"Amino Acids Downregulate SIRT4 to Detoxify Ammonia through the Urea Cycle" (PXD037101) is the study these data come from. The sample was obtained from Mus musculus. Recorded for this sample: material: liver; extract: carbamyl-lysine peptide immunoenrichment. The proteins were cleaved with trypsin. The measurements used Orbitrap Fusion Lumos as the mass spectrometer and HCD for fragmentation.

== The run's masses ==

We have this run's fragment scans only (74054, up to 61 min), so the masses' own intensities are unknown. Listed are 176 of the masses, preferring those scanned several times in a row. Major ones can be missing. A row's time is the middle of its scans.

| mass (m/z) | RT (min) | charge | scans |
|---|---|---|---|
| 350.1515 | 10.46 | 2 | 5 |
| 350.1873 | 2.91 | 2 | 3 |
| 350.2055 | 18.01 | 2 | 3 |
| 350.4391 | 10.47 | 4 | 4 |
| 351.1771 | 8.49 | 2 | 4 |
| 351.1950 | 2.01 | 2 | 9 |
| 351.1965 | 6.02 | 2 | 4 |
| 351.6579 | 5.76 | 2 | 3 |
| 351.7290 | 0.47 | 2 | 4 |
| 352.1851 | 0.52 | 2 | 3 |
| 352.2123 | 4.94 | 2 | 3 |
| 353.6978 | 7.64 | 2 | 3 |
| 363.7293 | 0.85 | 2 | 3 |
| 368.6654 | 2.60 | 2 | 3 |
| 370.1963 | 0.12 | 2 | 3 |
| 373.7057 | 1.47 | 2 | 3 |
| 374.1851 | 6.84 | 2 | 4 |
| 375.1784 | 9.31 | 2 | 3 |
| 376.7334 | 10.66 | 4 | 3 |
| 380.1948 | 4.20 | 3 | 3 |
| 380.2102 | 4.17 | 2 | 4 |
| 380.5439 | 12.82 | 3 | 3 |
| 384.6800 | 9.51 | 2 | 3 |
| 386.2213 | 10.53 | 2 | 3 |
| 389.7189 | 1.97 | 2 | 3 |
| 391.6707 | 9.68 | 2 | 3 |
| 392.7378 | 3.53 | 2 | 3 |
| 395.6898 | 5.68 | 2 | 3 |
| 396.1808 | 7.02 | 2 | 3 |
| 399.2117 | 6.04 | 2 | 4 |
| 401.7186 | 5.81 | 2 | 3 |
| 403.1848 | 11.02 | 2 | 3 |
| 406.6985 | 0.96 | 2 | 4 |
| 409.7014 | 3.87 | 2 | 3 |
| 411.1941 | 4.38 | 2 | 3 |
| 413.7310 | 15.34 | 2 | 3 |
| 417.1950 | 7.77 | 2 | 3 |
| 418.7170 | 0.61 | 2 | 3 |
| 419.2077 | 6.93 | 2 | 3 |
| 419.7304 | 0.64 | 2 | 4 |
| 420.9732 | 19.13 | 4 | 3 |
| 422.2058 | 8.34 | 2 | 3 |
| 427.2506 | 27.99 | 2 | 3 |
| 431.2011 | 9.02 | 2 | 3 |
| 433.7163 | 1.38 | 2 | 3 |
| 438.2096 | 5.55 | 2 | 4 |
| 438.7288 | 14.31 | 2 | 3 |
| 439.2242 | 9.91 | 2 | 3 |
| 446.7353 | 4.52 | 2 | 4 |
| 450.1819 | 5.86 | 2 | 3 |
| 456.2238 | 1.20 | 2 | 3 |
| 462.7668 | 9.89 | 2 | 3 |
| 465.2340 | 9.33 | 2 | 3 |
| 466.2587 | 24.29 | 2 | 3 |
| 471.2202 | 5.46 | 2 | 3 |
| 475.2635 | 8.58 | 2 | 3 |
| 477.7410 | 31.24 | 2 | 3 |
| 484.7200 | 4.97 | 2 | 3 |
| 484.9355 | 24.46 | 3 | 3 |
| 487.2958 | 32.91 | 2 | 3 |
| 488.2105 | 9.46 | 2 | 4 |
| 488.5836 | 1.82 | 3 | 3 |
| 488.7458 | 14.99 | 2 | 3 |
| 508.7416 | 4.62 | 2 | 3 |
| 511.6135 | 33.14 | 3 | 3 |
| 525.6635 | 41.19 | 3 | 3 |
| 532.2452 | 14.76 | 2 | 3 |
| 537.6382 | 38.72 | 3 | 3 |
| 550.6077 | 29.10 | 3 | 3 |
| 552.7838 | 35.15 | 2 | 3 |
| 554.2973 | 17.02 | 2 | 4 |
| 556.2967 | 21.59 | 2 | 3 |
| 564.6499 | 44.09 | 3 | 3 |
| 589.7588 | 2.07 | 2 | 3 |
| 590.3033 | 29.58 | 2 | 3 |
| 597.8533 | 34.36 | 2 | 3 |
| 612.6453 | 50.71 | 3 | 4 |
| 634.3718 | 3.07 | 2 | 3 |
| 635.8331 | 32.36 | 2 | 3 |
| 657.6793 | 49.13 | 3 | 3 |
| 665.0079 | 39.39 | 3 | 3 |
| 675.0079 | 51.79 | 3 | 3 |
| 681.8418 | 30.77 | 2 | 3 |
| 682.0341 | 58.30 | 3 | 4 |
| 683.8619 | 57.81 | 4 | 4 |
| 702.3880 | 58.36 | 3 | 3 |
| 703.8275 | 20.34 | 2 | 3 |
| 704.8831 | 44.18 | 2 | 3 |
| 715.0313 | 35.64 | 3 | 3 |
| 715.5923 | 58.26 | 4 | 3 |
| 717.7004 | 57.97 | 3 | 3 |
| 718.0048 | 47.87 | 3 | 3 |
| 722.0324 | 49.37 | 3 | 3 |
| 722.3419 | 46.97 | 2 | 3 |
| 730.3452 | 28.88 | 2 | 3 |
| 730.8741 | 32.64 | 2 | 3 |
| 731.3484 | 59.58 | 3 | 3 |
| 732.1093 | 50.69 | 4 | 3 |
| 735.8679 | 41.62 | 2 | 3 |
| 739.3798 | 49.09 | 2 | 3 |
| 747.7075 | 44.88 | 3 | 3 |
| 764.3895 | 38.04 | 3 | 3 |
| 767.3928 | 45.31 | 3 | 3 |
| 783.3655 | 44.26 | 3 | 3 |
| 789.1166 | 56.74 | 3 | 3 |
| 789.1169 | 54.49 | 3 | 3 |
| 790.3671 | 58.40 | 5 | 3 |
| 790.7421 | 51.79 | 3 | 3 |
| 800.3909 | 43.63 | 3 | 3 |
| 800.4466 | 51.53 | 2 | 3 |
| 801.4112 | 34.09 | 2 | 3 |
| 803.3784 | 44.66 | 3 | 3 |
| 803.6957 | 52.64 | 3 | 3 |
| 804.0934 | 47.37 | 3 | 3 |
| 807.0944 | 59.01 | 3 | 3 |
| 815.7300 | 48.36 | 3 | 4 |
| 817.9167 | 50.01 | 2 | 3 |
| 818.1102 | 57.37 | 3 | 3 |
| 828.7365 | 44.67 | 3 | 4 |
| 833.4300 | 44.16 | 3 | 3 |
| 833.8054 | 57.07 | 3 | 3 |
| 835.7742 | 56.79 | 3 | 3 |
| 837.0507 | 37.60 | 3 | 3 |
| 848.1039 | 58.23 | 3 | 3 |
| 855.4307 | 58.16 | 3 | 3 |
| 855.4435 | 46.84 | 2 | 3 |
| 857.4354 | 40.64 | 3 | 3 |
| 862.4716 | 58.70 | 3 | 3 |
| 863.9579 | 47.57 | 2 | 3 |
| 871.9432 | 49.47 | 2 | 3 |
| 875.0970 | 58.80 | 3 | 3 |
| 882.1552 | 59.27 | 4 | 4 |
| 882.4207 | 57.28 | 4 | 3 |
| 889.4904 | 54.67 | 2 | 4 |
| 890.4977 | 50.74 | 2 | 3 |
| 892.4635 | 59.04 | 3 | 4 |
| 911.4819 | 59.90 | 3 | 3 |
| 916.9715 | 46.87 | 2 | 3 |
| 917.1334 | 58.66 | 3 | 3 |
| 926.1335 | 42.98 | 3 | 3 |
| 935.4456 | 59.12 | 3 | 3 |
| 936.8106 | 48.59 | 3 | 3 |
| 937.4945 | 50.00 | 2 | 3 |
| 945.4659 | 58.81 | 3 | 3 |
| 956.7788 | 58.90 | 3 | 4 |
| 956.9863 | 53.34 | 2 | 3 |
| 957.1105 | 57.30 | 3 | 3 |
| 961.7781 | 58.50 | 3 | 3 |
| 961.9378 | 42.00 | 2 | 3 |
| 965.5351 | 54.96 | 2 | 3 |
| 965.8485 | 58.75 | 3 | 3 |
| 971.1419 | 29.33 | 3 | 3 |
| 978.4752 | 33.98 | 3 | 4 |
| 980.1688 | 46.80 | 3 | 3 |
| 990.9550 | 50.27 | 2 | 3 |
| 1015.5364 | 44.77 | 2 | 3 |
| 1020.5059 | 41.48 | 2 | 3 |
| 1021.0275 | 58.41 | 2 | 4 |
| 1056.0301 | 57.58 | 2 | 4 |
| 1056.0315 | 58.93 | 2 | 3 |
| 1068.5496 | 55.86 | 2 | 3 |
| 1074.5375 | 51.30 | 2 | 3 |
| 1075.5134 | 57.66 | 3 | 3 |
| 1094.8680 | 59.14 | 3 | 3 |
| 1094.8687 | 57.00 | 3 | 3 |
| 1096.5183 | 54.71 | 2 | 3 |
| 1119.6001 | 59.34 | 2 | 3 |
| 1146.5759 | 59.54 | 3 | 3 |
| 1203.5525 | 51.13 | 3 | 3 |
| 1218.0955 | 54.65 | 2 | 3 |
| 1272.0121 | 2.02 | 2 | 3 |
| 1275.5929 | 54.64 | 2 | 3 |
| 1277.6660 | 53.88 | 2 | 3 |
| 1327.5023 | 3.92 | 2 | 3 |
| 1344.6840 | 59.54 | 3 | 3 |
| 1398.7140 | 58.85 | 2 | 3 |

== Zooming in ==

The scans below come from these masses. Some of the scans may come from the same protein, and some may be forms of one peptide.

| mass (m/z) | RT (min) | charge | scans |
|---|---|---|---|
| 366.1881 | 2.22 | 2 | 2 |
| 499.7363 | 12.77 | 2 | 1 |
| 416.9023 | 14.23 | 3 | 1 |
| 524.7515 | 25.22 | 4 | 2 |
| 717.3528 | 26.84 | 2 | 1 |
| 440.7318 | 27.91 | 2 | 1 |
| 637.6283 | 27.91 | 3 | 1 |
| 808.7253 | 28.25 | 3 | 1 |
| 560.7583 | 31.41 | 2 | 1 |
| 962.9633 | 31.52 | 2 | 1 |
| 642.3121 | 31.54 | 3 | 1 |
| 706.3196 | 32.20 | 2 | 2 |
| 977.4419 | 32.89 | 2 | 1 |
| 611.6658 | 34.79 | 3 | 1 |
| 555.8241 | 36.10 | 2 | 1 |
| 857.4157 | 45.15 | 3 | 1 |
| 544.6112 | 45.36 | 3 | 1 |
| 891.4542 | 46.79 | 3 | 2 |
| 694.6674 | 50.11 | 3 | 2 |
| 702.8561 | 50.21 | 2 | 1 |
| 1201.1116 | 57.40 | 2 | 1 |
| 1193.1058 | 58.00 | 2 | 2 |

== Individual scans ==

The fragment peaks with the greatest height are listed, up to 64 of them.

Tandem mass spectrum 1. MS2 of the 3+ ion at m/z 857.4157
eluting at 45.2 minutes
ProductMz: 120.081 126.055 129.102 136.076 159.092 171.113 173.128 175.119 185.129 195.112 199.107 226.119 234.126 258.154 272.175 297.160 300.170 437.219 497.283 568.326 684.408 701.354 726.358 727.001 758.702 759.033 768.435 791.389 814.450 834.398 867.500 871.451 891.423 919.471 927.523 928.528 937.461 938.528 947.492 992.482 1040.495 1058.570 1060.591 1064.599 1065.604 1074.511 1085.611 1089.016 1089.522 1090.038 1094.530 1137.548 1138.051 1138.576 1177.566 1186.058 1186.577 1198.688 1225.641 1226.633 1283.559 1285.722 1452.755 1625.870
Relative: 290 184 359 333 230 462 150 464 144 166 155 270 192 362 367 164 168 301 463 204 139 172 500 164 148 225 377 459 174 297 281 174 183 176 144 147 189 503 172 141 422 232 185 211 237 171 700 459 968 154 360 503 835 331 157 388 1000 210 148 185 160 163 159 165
Ions assigned: 175.119 y1, 437.219 y3, 1283.559 y11, 834.398 y14^2+, 1040.495 y18^2+, 1089.016 y19^2+, 1137.548 y20^2+, 758.702 y20^3+, 1186.058 y21^2+, 199.107 b2, 1177.566 y21-NH3^2+, 171.113 a2, 120.081 imm F, 136.076 imm Y, 759.033 y20^3+ iso1, 1089.522 y19^2+ iso1, 1138.051 y20^2+ iso1
Best match: TPPPPPAMIPMRPPYGYPGDFDR via the M+1 peak [probable]

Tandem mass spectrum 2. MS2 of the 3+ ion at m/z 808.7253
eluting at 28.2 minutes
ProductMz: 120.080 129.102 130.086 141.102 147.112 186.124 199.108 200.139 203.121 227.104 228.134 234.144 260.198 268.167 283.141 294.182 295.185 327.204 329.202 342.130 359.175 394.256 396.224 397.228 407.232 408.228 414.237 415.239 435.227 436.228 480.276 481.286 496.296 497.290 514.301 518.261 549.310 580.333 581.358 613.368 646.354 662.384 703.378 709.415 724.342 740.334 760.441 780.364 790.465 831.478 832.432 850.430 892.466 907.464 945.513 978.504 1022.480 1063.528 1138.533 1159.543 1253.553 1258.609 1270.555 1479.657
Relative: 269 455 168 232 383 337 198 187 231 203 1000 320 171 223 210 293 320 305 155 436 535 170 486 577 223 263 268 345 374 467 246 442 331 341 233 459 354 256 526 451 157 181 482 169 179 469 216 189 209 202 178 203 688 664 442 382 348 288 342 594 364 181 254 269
Ions assigned: 147.112 y1, 518.261 y5, 646.354 y6, 703.378 y7, 850.430 y8, 907.464 y9, 978.504 y10, 1138.533 y11, 1253.553 y12, 1479.657 y14, 740.334 y14^2+, 514.301 b4, 613.368 b5, 760.441 b6, 831.478 b7, 945.513 b8, 129.102 y1-H2O, 130.086 y1-NH3, 200.139 y2-H2O, 832.432 y8-H2O, 496.296 b4-H2O, 407.232 b7-H2O^2+, 283.141 ANP internal, 342.130 PED internal, 120.080 imm F
Best match: ITNK(+57.02)VFANPEDC(+57.02)AGFGKGENAK [possible]; alternatively (+57.02)-ITNKVFANPEDC(+57.02)AGFGKGENAK [unlikely]
Too few site-determining ions to place the modification firmly.

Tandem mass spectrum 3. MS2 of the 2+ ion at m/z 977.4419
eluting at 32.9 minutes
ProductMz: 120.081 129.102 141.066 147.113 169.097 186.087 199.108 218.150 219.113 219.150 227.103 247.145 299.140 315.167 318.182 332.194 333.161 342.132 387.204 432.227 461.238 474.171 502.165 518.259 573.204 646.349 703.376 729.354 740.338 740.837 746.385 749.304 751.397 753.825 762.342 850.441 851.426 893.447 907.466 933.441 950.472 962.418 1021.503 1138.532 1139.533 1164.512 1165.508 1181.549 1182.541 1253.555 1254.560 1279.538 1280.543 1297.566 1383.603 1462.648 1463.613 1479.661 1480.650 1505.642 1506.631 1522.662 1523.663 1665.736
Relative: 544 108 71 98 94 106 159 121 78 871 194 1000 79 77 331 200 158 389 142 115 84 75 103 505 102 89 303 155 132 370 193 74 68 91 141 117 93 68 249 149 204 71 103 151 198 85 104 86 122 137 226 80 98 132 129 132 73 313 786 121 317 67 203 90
Ions assigned: 147.113 y1, 218.150 y2, 332.194 y3, 461.238 y4, 518.259 y5, 746.385 y7, 893.447 y8, 950.472 y9, 1021.503 y10, 1181.549 y11, 1522.662 y14, 247.145 b2, 318.182 b3, 432.227 b4, 129.102 y1-H2O, 315.167 y3-NH3, 729.354 y7-NH3, 933.441 y9-NH3, 1164.512 y11-NH3, 1279.538 y12-NH3, 1505.642 y14-NH3, 219.150 a2, 186.087 AN internal, 199.108 PE-CO internal, 219.113 FA internal, 227.103 PE internal, 342.132 PED internal, 502.165 PEDC(+57.02) internal, 120.081 imm F, 1165.508 y11-NH3 iso1, 1280.543 y12-NH3 iso1
Best match: VFANPEDC(+57.02)AGFGK(+43.01)GENAK [likely]

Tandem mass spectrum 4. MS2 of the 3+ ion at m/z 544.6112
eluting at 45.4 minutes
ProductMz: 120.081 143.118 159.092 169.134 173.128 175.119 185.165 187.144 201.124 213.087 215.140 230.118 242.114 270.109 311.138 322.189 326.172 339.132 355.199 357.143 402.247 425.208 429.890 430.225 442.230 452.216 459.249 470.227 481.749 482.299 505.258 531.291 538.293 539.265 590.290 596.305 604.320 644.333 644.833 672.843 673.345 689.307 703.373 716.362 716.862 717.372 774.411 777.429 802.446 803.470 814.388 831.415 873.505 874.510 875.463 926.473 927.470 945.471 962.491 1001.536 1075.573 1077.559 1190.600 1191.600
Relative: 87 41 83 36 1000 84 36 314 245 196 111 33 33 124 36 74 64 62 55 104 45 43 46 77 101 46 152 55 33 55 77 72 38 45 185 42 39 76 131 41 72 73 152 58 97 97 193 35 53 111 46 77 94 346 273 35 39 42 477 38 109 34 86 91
Ions assigned: 175.119 y1, 322.189 y2, 459.249 y3, 590.290 y4, 703.373 y5, 774.411 y6, 875.463 y7, 962.491 y8, 481.749 y8^2+, 1075.573 y9, 538.293 y9^2+, 1190.600 y10, 644.333 y11^2+, 672.843 y12^2+, 716.362 y13^2+, 201.124 b2, 442.230 b5, 945.471 y8-NH3, 173.128 a2, 213.087 PD internal, 242.114 SGP internal, 270.109 GPD internal, 326.172 PDL internal, 355.199 LSGP internal, 357.143 SGPD internal, 120.081 imm F, 716.862 y13^2+ iso1, 1191.600 y10 iso1
Best match: SLSGPDLSTALMHFR [confident]

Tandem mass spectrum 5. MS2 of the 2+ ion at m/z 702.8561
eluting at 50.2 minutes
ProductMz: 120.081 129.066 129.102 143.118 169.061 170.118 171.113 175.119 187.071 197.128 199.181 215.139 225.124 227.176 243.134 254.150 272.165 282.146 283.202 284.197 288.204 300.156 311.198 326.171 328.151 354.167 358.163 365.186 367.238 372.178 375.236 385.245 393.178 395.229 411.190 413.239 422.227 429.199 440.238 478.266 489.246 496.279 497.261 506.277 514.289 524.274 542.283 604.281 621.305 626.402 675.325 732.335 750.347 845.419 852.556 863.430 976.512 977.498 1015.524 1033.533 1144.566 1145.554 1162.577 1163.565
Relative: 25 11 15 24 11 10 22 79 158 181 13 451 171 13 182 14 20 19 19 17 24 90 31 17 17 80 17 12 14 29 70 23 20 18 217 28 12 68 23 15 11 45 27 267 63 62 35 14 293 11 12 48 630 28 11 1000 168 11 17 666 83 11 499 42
Ions assigned: 175.119 y1, 288.204 y2, 375.236 y3, 506.277 y4, 621.305 y5, 750.347 y6, 863.430 y7, 976.512 y8, 1033.533 y9, 1162.577 y10, 243.134 b2, 372.178 b3, 429.199 b4, 542.283 b5, 489.246 y4-NH3, 604.281 y5-NH3, 732.335 y6-H2O, 845.419 y7-H2O, 1015.524 y9-H2O, 1144.566 y10-H2O, 1145.554 y10-NH3, 225.124 b2-H2O, 354.167 b3-H2O, 411.190 b4-H2O, 524.274 b5-H2O, 215.139 a2, 514.289 a5, 143.118 GL-CO internal, 169.061 EG-H2O internal, 171.113 GL internal, 187.071 EG internal, 199.181 LL-CO internal, 227.176 LL internal, 282.146 LEG-H2O internal, 284.197 GLL internal, 300.156 LEG internal, 358.163 LED internal, 413.239 LEGL internal
Best match: ELEGLLEDMSIR [confident]

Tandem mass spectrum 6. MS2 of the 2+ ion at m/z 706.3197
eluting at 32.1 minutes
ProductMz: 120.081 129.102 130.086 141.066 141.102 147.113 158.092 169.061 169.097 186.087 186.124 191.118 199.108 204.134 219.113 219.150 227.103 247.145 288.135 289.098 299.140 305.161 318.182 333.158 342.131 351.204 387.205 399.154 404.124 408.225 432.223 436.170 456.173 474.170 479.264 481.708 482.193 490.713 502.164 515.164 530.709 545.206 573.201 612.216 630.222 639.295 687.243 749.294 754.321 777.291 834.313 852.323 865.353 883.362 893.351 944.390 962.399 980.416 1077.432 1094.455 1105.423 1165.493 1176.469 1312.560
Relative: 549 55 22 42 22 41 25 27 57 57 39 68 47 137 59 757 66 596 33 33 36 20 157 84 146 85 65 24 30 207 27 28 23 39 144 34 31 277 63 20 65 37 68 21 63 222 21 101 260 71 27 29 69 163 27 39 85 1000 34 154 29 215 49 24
Ions assigned: 147.113 y1, 204.134 y2, 351.204 y3, 408.225 y4, 479.264 y5, 639.295 y6, 754.321 y7, 883.362 y8, 980.416 y9, 490.713 y9^2+, 1094.455 y10, 1165.493 y11, 1312.560 y12, 247.145 b2, 318.182 b3, 432.223 b4, 129.102 y1-H2O, 130.086 y1-NH3, 186.124 y2-H2O, 865.353 y8-H2O, 962.399 y9-H2O, 481.708 y9-H2O^2+, 482.193 y9-NH3^2+, 1077.432 y10-NH3, 219.150 a2, 158.092 AN-CO internal, 186.087 AN internal, 191.118 FA-CO internal, 199.108 PE-CO internal, 219.113 FA internal, 227.103 PE internal, 289.098 C(+57.02)AG internal, 333.158 FAN internal, 342.131 PED internal, 404.124 DC(+57.02)AG internal, 456.173 NPED internal, 502.164 PEDC(+57.02) internal, 573.201 PEDC(+57.02)A internal, 630.222 PEDC(+57.02)AG internal, 120.081 imm F
Best match: VFANPEDC(+57.02)AGFGK [confident]

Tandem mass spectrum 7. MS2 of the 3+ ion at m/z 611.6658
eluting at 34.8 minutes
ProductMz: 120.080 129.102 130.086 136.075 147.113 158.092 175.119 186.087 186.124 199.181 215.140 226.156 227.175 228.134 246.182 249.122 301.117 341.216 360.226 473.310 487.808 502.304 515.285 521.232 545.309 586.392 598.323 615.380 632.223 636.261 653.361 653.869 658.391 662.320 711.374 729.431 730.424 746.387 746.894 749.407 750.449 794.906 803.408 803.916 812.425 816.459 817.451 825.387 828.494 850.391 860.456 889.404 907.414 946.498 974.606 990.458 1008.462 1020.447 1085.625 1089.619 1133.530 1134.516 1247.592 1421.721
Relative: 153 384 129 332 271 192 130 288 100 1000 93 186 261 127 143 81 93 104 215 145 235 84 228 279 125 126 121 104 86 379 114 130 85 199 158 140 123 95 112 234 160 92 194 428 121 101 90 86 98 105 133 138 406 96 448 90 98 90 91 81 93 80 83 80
Ions assigned: none made
Best match: unassigned
A peptide near this m/z would explain some peaks: IINADSEDPKYIINVK (3+), giving 147.113 y1, 227.175 b2, 246.182 y2, 341.216 b3, 360.226 y3, 473.310 y4, 586.392 y5, 974.606 y8

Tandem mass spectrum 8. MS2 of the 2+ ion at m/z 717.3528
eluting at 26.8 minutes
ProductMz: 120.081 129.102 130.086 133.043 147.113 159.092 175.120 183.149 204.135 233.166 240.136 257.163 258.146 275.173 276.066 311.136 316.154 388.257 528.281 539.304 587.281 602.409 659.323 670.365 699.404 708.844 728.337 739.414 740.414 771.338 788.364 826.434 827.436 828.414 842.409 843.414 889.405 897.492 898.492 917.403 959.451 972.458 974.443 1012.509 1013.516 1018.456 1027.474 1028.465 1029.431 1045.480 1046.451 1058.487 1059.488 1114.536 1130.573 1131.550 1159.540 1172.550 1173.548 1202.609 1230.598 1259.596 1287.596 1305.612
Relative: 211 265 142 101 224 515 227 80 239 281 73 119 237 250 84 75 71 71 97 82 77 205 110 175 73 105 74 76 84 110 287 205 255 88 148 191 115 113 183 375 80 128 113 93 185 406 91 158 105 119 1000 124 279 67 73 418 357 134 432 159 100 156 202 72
Ions assigned: 147.113 y1, 275.173 y2, 388.257 y3, 528.281 b4, 659.323 b5, 788.364 b6, 917.403 b7, 1046.451 b8, 1159.540 b9, 1287.596 b10, 129.102 y1-H2O, 130.086 y1-NH3, 257.163 y2-H2O, 258.146 y2-NH3, 889.405 y7-NH3, 1018.456 y8-NH3, 1259.596 y10-H2O, 771.338 b6-NH3, 1029.431 b8-NH3, 708.844 parent-NH3^2+
Best match: RIEEMEEELQK [confident]

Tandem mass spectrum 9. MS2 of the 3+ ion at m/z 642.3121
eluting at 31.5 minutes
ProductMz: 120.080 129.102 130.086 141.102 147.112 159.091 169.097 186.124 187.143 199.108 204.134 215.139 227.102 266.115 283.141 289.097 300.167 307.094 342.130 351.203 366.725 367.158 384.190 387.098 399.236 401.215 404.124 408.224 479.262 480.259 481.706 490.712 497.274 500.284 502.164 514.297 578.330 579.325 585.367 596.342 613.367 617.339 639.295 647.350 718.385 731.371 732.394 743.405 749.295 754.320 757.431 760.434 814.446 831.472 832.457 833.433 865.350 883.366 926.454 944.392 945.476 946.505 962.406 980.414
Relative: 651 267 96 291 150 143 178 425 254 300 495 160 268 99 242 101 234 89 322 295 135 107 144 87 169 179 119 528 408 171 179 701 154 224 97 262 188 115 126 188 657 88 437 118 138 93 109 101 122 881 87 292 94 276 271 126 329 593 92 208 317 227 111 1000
Compared with scan 6, this peptide measures about 513.29 Da heavier. Shared peaks include scan 6's y3, y4, y5, y6, y7, y8, y9 and y9^2+. Shifted by that mass: that scan's b2 to 760.434 (b6 here), b3 to 831.472 (b7 here).
Ions assigned: 147.112 y1, 204.134 y2, 351.203 y3, 408.224 y4, 479.262 y5, 639.295 y6, 754.320 y7, 883.366 y8, 980.414 y9, 490.712 y9^2+, 215.139 b2, 514.297 b4, 613.367 b5, 760.434 b6, 831.472 b7, 129.102 y1-H2O, 130.086 y1-NH3, 186.124 y2-H2O, 865.350 y8-H2O, 962.406 y9-H2O, 481.706 y9-H2O^2+, 497.274 b4-NH3, 596.342 b5-NH3, 743.405 b6-NH3, 814.446 b7-NH3, 187.143 a2, 585.367 a5, 199.108 PE-CO internal, 227.102 PE internal, 283.141 ANP internal, 289.097 C(+57.02)AG internal, 300.167 NK(+57.02) internal, 342.130 PED internal, 399.236 NK(+57.02)V internal, 401.215 TNK(+57.02) internal, 404.124 DC(+57.02)AG internal, 500.284 TNK(+57.02)V internal, 502.164 PEDC(+57.02) internal, 120.080 imm F
Best match: ITNK(+57.02)VFANPEDC(+57.02)AGFGK [likely]; alternatively (+57.02)-ITNKVFANPEDC(+57.02)AGFGK [unlikely]
Too few site-determining ions to place the modification firmly.

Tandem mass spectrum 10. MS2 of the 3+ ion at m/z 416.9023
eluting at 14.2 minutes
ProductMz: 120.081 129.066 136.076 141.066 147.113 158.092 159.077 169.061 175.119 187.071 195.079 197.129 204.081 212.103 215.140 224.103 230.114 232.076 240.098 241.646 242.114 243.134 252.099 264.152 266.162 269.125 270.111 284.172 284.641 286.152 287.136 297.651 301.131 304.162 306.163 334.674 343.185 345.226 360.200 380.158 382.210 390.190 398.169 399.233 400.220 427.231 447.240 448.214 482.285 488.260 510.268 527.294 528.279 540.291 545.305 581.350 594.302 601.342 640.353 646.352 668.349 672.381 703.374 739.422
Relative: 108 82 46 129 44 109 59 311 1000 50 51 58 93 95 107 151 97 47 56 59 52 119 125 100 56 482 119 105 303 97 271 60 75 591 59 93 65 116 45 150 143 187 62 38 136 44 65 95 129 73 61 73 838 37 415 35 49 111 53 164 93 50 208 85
Ions assigned: 175.119 y1, 345.226 y3, 482.285 y4, 241.646 y4^2+, 581.350 y5, 540.291 b5, 668.349 b6, 334.674 b6^2+, 158.092 y1-NH3, 640.353 a6
Best match: AQRPSQVHGLR [confident]

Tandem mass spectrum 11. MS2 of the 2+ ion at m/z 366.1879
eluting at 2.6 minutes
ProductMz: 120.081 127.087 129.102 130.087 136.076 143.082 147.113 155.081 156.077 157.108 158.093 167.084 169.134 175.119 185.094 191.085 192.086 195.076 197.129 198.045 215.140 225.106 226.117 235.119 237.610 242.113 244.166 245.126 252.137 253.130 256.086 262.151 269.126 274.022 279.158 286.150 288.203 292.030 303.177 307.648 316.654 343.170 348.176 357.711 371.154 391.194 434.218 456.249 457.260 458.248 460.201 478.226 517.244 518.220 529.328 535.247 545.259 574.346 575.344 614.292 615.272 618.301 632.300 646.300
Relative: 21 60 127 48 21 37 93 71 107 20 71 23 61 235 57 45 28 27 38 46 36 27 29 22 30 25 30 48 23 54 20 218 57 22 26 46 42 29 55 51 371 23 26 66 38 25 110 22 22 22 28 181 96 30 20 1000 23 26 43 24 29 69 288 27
Ions assigned: 175.119 y1, 262.151 y2, 391.194 y3, 478.226 y4, 535.247 y5, 632.300 y6, 316.654 y6^2+, 197.129 b2, 157.108 y1-H2O, 158.093 y1-NH3, 245.126 y2-NH3, 518.220 y5-NH3, 614.292 y6-H2O, 615.272 y6-NH3, 307.648 y6-H2O^2+, 169.134 a2, 127.087 PG-CO internal, 155.081 PG internal, 242.113 PGS internal, 371.154 PGSE internal
Best match: VPGSESR [confident]

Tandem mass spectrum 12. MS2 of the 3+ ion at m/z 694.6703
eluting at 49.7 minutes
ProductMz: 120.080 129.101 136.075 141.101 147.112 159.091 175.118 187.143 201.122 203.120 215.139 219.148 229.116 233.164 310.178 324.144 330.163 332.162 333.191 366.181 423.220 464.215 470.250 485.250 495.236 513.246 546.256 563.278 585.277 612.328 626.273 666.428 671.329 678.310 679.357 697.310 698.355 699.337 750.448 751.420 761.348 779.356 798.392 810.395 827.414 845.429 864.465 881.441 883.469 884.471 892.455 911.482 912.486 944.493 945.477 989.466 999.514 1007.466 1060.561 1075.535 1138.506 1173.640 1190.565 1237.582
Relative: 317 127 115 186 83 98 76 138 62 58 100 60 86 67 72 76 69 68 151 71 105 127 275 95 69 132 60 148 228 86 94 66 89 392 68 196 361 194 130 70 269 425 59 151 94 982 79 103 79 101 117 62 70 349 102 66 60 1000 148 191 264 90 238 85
Ions assigned: 147.112 y1, 333.191 y2, 470.250 y3, 585.277 y4, 698.355 y5, 845.429 y6, 423.220 y6^2+, 944.493 y7, 1075.535 y8, 1190.565 y9, 464.215 b3, 563.278 b4, 678.310 b5, 779.356 b6, 1007.466 b8, 1138.506 b9, 1237.582 b10, 129.101 y1-H2O, 827.414 y6-H2O, 332.162 b2-NH3, 546.256 b4-NH3, 761.348 b6-H2O, 989.466 b8-H2O, 495.236 b8-H2O^2+, 187.143 TL-CO internal, 201.122 LD-CO internal, 215.139 TL internal, 229.116 LD internal, 324.144 HW internal, 330.163 DTL internal, 513.246 FLDH internal, 120.080 imm F, 136.075 imm Y, 159.091 imm W
Best match: K(+57.02)YDVDTLDMVFLDHWK [possible]; alternatively (+57.02)-KYDVDTLDMVFLDHWK [unlikely]
Too few site-determining ions to place the modification firmly.

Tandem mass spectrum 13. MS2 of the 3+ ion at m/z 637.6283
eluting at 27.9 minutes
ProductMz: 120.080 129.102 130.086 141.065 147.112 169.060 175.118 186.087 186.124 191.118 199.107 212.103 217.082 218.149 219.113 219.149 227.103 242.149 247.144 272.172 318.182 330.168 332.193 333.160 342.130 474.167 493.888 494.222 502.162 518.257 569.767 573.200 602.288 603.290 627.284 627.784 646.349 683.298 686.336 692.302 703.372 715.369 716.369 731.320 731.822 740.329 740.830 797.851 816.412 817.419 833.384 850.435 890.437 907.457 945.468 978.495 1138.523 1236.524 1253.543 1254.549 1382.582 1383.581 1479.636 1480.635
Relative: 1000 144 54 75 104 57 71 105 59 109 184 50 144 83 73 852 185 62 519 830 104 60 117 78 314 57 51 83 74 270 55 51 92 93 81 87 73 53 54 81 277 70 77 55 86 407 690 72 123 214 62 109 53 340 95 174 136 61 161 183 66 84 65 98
Compared with scan 6, this peptide measures about 499.24 Da heavier. The peaks in common include that scan's b2, b3 and y1. Moved by the same mass: that scan's y2 to 703.372 (y7 here), y3 to 850.435 (y8 here), y4 to 907.457 (y9 here), y5 to 978.495 (y10 here), y6 to 1138.523 (y11 here).
Ions assigned: 147.112 y1, 218.149 y2, 332.193 y3, 518.257 y5, 646.349 y6, 703.372 y7, 850.435 y8, 907.457 y9, 978.495 y10, 1138.523 y11, 569.767 y11^2+, 1253.543 y12, 627.284 y12^2+, 1382.582 y13, 1479.636 y14, 740.329 y14^2+, 247.144 b2, 318.182 b3, 129.102 y1-H2O, 130.086 y1-NH3, 686.336 y7-NH3, 890.437 y9-NH3, 1236.524 y12-NH3, 683.298 y13-NH3^2+, 731.320 y14-H2O^2+, 731.822 y14-NH3^2+, 219.149 a2, 186.087 AN internal, 186.124 GK internal, 191.118 FA-CO internal, 199.107 PE-CO internal, 212.103 NP internal, 219.113 FA internal, 227.103 PE internal, 342.130 PED internal, 502.162 PEDC(+57.02) internal, 573.200 PEDC(+57.02)A internal, 120.080 imm F, 627.784 y12^2+ iso1, 740.830 y14^2+ iso1, 1254.549 y12 iso1, 1383.581 y13 iso1, 1480.635 y14 iso1
Best match: VFANPEDC(+57.02)AGFGKGENAK [confident]

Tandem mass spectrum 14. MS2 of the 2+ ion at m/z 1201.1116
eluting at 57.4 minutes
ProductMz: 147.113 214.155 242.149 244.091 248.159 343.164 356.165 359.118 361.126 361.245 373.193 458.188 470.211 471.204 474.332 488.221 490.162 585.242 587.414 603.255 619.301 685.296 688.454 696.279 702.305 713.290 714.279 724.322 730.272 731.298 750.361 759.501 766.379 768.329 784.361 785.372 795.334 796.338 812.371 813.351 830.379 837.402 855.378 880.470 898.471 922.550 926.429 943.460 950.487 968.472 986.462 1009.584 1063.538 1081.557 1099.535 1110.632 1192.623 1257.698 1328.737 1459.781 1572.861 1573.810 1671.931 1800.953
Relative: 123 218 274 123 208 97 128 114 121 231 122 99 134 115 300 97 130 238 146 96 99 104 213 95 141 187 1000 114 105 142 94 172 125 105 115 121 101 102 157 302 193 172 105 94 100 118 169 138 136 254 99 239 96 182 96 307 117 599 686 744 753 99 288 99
Ions assigned: 147.113 y1, 248.159 y2, 361.245 y3, 474.332 y4, 587.414 y5, 688.454 y6, 759.501 y7, 922.550 y8, 1009.584 y9, 1110.632 y10, 1257.698 y11, 1328.737 y12, 356.165 b3, 585.242 b5, 714.279 b6, 813.351 b7, 926.429 b8, 696.279 b6-H2O, 795.334 b7-H2O, 244.091 NE internal, 343.164 NEV internal, 359.118 DNE internal, 458.188 DNEV internal, 490.162 MDNE internal, 796.338 b7-H2O iso1
Best match: (-17.03)-QLMDNEVLM(+15.99)AFTSYATIILTK [likely]; alternatively (-17.03)-QLM(+15.99)DNEVLMAFTSYATIILTK [unlikely]
Too few site-determining ions to place the modification firmly.

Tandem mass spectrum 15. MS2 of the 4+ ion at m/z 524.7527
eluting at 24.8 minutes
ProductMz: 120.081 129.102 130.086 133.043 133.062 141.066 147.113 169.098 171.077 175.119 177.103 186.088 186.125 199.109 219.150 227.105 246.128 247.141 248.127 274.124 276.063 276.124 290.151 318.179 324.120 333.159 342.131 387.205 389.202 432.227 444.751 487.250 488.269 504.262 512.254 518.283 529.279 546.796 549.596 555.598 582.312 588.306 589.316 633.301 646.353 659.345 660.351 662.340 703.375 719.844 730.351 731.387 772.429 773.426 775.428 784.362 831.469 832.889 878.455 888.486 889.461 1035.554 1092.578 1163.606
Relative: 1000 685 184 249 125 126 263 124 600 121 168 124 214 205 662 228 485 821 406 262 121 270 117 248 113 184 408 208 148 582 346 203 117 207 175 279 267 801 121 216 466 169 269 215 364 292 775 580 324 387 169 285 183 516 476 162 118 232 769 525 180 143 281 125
Ions assigned: 147.113 y1, 646.353 y5, 703.375 y6, 831.469 y7, 888.486 y8, 444.751 y8^2+, 1035.554 y9, 518.283 y9^2+, 1092.578 y10, 546.796 y10^2+, 1163.606 y11, 582.312 y11^2+, 662.340 y12^2+, 719.844 y13^2+, 784.362 y14^2+, 832.889 y15^2+, 555.598 y15^3+, 247.141 b2, 318.179 b3, 432.227 b4, 529.279 b5, 129.102 y1-H2O, 130.086 y1-NH3, 512.254 b5-NH3, 219.150 a2, 186.088 AN internal, 186.125 GK internal, 199.109 PE-CO internal, 227.105 PE internal, 276.063 DC(+57.02) internal, 324.120 PED-H2O internal, 342.131 PED internal, 120.081 imm F, 133.043 imm C(cam)
Best match: VFANPEDC(+57.02)AGFGKGENAK(+57.02)K [unlikely]; alternatively VFANPEDC(+57.02)AGFGK(+57.02)GENAKK [unlikely]
Too few site-determining ions to place the modification firmly.

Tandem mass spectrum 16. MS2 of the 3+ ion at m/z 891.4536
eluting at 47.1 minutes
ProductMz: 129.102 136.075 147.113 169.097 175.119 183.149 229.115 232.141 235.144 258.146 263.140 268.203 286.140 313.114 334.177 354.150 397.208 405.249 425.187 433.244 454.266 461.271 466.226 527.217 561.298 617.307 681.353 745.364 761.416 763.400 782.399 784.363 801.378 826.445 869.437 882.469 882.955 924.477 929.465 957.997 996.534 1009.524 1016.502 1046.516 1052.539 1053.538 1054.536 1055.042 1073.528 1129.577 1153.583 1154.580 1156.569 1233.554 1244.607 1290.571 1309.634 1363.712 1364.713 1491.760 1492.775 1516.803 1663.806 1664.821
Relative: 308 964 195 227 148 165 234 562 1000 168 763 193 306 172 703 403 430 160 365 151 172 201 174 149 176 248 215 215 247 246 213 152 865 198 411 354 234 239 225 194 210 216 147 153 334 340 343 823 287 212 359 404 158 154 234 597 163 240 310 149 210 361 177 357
Ions assigned: 175.119 y1, 232.141 y2, 561.298 y5, 761.416 y7, 924.477 y8, 1052.539 y10, 1153.583 y11, 1363.712 y13, 1492.775 y14, 1664.821 y16, 957.997 y18^2+, 1055.042 y20^2+, 263.140 b2, 334.177 b3, 433.244 b4, 1309.634 b12, 1046.516 y20-NH3^2+, 1154.580 b22-H2O^2+, 235.144 a2, 405.249 a4, 286.140 IGD internal, 617.307 PPHIGD internal, 136.075 imm Y, 1053.538 y10 iso1, 1054.536 y10 iso2, 1364.713 y13 iso1
Best match: YVAVMPPHIGDQ(+0.98)PLTGAYTVTLDGR [probable]

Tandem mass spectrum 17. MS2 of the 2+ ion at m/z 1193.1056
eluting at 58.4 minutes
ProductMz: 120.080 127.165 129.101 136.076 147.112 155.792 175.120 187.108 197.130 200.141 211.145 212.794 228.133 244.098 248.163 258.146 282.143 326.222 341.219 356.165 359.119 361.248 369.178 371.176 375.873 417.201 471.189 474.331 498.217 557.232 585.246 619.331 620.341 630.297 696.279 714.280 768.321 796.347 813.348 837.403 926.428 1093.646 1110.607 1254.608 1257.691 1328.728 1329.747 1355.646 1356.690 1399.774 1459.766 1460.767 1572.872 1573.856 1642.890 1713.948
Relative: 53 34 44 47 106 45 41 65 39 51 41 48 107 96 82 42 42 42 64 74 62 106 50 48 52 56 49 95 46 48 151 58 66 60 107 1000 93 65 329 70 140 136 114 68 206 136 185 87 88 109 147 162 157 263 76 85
Ions assigned: 147.112 y1, 248.163 y2, 361.248 y3, 474.331 y4, 1257.691 y11, 1328.728 y12, 1459.766 y13, 1572.872 y14, 356.165 b3, 471.189 b4, 714.280 b6, 813.348 b7, 926.428 b8, 129.101 y1-H2O, 620.341 y11-H2O^2+, 696.279 b6-H2O, 197.130 a2, 359.119 DNE internal, 120.080 imm F, 136.076 imm Y, 1460.767 y13 iso1
Best match: (-17.03)-QLMDNEVLMAFTSYATIILTK [confident]

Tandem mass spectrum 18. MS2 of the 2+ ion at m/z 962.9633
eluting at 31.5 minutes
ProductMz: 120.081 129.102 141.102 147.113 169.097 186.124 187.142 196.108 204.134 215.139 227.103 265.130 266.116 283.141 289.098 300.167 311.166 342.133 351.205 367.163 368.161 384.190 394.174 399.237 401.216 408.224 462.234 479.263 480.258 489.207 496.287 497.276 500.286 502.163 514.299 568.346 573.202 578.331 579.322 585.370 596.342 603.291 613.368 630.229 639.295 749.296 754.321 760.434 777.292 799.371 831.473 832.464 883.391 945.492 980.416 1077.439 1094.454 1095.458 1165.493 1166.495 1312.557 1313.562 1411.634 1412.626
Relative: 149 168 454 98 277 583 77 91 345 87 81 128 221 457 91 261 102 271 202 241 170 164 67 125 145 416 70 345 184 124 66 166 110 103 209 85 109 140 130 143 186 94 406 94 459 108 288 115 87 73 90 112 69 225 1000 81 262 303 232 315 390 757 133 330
Compared with scan 6, this peptide measures about 513.29 Da heavier. Recurring here: scan 6's y4, y5, y6, y7, y9, y10, y11 and y12. Moved by the same mass: that scan's b2 to 760.434 (b6 here), b3 to 831.473 (b7 here).
Ions assigned: 147.113 y1, 204.134 y2, 351.205 y3, 408.224 y4, 479.263 y5, 639.295 y6, 754.321 y7, 980.416 y9, 1094.454 y10, 1165.493 y11, 1312.557 y12, 1411.634 y13, 215.139 b2, 514.299 b4, 613.368 b5, 760.434 b6, 831.473 b7, 129.102 y1-H2O, 186.124 y2-H2O, 462.234 y5-NH3, 1077.439 y10-NH3, 496.287 b4-H2O, 497.276 b4-NH3, 596.342 b5-NH3, 187.142 a2, 585.370 a5, 227.103 PE internal, 283.141 ANP internal, 289.098 C(+57.02)AG internal, 300.167 NK(+57.02) internal, 342.133 PED internal, 399.237 NK(+57.02)V internal, 401.216 TNK(+57.02) internal, 500.286 TNK(+57.02)V internal, 502.163 PEDC(+57.02) internal, 573.202 PEDC(+57.02)A internal, 120.081 imm F, 1095.458 y10 iso1, 1166.495 y11 iso1
Best match: ITNK(+57.02)VFANPEDC(+57.02)AGFGK [likely]

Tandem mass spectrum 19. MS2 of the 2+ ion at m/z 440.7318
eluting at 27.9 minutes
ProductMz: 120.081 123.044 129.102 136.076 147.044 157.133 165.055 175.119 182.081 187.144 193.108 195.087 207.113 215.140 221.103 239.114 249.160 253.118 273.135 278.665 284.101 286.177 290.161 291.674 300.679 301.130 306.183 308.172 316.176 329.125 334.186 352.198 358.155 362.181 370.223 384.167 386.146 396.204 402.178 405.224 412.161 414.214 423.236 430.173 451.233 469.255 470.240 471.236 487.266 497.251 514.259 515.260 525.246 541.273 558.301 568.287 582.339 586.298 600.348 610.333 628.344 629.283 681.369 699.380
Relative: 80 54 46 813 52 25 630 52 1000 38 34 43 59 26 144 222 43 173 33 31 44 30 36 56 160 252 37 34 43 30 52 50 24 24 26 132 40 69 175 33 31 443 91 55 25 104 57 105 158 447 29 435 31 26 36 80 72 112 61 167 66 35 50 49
Ions assigned: 182.081 y1, 253.118 y2, 414.214 b3, 515.260 b4, 628.344 b5, 699.380 b6, 586.298 y5-H2O, 396.204 b3-H2O, 497.251 b4-H2O, 610.333 b5-H2O, 681.369 b6-H2O, 249.160 a2, 487.266 a4, 600.348 a5, 187.144 TI-CO internal, 215.140 TI internal, 221.103 HT-H2O internal, 239.114 HT internal, 273.135 YH-CO internal, 286.177 TIA internal, 301.130 YH internal, 334.186 HTI-H2O internal, 352.198 HTI internal, 384.167 YHT-H2O internal, 402.178 YHT internal, 423.236 HTIA internal, 136.076 imm Y
Best match: IYHTIAY [probable]

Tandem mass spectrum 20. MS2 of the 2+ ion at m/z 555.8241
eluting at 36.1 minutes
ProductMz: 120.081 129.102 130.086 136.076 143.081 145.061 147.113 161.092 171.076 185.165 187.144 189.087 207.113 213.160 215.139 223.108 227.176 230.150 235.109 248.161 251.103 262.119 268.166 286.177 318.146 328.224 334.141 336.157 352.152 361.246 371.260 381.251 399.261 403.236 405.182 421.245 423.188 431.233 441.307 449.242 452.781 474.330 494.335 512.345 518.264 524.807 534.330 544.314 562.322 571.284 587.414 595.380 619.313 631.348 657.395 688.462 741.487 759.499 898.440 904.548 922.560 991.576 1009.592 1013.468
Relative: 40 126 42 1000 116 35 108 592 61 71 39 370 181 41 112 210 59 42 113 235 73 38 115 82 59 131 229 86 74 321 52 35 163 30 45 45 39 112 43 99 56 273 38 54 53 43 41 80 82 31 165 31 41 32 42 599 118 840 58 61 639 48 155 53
Compared with scan 17, this peptide measures about 1274.56 Da lighter. Shared peaks include that scan's y1, y2, y3 and y4.
Ions assigned: 147.113 y1, 248.161 y2, 361.246 y3, 474.330 y4, 587.414 y5, 688.462 y6, 759.499 y7, 922.560 y8, 1009.592 y9, 189.087 b2, 352.152 b3, 423.188 b4, 129.102 y1-H2O, 130.086 y1-NH3, 230.150 y2-H2O, 741.487 y7-H2O, 904.548 y8-H2O, 452.781 y8-H2O^2+, 991.576 y9-H2O, 171.076 b2-H2O, 334.141 b3-H2O, 405.182 b4-H2O, 619.313 b6-H2O, 161.092 a2, 187.144 TI-CO internal, 207.113 YA-CO internal, 215.139 TI internal, 223.108 SY-CO internal, 227.176 II internal, 235.109 YA internal, 251.103 SY internal, 268.166 ATI-H2O internal, 286.177 ATI internal, 318.146 YAT-H2O internal, 328.224 TII internal, 336.157 YAT internal, 399.261 ATII internal, 441.307 TIIL internal, 449.242 YATI internal, 136.076 imm Y
Best match: TSYATIILTK [confident]

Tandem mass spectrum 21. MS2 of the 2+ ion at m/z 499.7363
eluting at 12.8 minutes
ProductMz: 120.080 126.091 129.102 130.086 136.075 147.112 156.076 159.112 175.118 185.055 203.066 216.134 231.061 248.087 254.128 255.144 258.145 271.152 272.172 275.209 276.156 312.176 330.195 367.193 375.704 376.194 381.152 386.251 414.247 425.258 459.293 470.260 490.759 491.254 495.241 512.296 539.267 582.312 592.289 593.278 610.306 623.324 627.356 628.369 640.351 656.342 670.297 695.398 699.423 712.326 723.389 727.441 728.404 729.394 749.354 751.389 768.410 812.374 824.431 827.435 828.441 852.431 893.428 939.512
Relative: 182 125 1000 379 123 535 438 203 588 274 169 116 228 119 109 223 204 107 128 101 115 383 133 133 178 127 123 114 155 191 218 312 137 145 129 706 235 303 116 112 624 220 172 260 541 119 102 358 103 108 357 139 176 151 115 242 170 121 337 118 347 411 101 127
Ions assigned: 175.118 y1, 312.176 y2, 425.258 y3, 512.296 y4, 640.351 y5, 768.410 y6, 231.061 b2, 623.324 y5-NH3, 751.389 y6-NH3, 375.704 y6-H2O^2+, 376.194 y6-NH3^2+, 203.066 a2
Best match: DDQQSLHR [confident]
Looks chimeric with: NRPGNALEK (2+), giving 147.112 y1, 271.152 b2, 276.156 y2, 539.267 b5, 610.306 b6, 723.389 b7, 852.431 b8

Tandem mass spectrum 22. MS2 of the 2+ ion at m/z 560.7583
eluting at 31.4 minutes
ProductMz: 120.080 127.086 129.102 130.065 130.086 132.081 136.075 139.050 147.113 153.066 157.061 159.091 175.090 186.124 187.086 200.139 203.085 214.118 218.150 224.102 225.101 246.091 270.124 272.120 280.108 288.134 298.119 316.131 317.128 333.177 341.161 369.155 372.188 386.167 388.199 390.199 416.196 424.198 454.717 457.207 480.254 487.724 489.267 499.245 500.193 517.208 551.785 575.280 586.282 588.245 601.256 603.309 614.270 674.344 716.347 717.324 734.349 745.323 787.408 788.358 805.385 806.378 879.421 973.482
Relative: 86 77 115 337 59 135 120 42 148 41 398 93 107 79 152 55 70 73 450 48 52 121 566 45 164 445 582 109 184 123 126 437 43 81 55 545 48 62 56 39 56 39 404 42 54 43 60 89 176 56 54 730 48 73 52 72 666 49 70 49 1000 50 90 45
Ions assigned: 147.113 y1, 218.150 y2, 333.177 y3, 390.199 y4, 489.267 y5, 603.309 y6, 734.349 y7, 805.385 y8, 316.131 b2, 129.102 y1-H2O, 130.086 y1-NH3, 200.139 y2-H2O, 372.188 y4-H2O, 586.282 y6-NH3, 717.324 y7-NH3, 788.358 y8-NH3, 487.724 y9-NH3^2+, 298.119 b2-H2O, 369.155 b3-H2O, 500.193 b4-H2O, 288.134 a2, 175.090 AM-CO internal, 186.124 NV-CO internal, 203.085 AM internal, 214.118 NV internal, 246.091 MN internal, 317.128 AMN internal, 386.167 NVGD internal, 416.196 AMNV internal, 159.091 imm W
Best match: EWAMNVGDAK [confident]

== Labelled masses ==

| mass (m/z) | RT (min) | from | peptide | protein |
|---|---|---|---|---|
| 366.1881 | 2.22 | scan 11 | VPGSESR | Mia3 |
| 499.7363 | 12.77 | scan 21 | DDQQSLHR | Mia3 |
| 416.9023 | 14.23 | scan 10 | AQRPSQVHGLR | Mia3 |
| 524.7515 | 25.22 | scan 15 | VFANPEDC(+57.02)AGFGKGENAK(+57.02)K (only a guess) | Mgst1, if the peptide is right |
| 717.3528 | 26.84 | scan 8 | RIEEMEEELQK | Mia3 |
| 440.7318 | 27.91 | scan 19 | IYHTIAY | Mgst1 |
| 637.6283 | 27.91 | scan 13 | VFANPEDC(+57.02)AGFGKGENAK | Mgst1 |
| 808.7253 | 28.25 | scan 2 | ITNK(+57.02)VFANPEDC(+57.02)AGFGKGENAK (uncertain) | Mgst1, if the peptide is right |
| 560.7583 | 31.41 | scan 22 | EWAMNVGDAK | Comt |
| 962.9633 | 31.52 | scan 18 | ITNK(+57.02)VFANPEDC(+57.02)AGFGK (uncertain) | Mgst1, if the peptide is right |
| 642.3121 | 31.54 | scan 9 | ITNK(+57.02)VFANPEDC(+57.02)AGFGK (uncertain) | Mgst1, if the peptide is right |
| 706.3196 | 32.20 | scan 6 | VFANPEDC(+57.02)AGFGK | Mgst1 |
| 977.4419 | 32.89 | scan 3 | VFANPEDC(+57.02)AGFGK(+43.01)GENAK (uncertain) | Mgst1, if the peptide is right |
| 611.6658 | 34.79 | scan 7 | not assigned | - |
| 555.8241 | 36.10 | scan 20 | TSYATIILTK | Mgst1 |
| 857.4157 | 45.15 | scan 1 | TPPPPPAMIPMRPPYGYPGDFDR via the M+1 peak | Lsr |
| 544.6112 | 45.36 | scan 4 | SLSGPDLSTALMHFR | Mgst1 |
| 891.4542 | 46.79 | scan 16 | YVAVMPPHIGDQ(+0.98)PLTGAYTVTLDGR | Blvrb |
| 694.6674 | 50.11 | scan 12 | K(+57.02)YDVDTLDMVFLDHWK (only a guess) | Comt, if the peptide is right |
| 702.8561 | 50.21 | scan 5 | ELEGLLEDMSIR | Mia3 |
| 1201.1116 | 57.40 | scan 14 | (-17.03)-QLMDNEVLM(+15.99)AFTSYATIILTK (site uncertain) | Mgst1 |
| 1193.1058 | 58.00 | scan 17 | (-17.03)-QLMDNEVLMAFTSYATIILTK | Mgst1 |

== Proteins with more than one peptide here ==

- Scans 4, 6, 13, 14, 17, 19 and 20: 6 peptides of Microsomal glutathione S-transferase 1 (Mgst1, Q91VS7). These scans cover residues 6-26, 43-60, 94-108 and 115-121 of its 155 residues. Scans 2, 3, 9, 15 and 18 may belong here too.
- Scans 5, 8, 10, 11 and 21: 5 peptides of Transport and Golgi organization protein 1 homolog (Mia3, Q8BI84). These scans cover residues 243-249, 800-810, 912-919, 928-939 and 1599-1609 of its 1930 residues.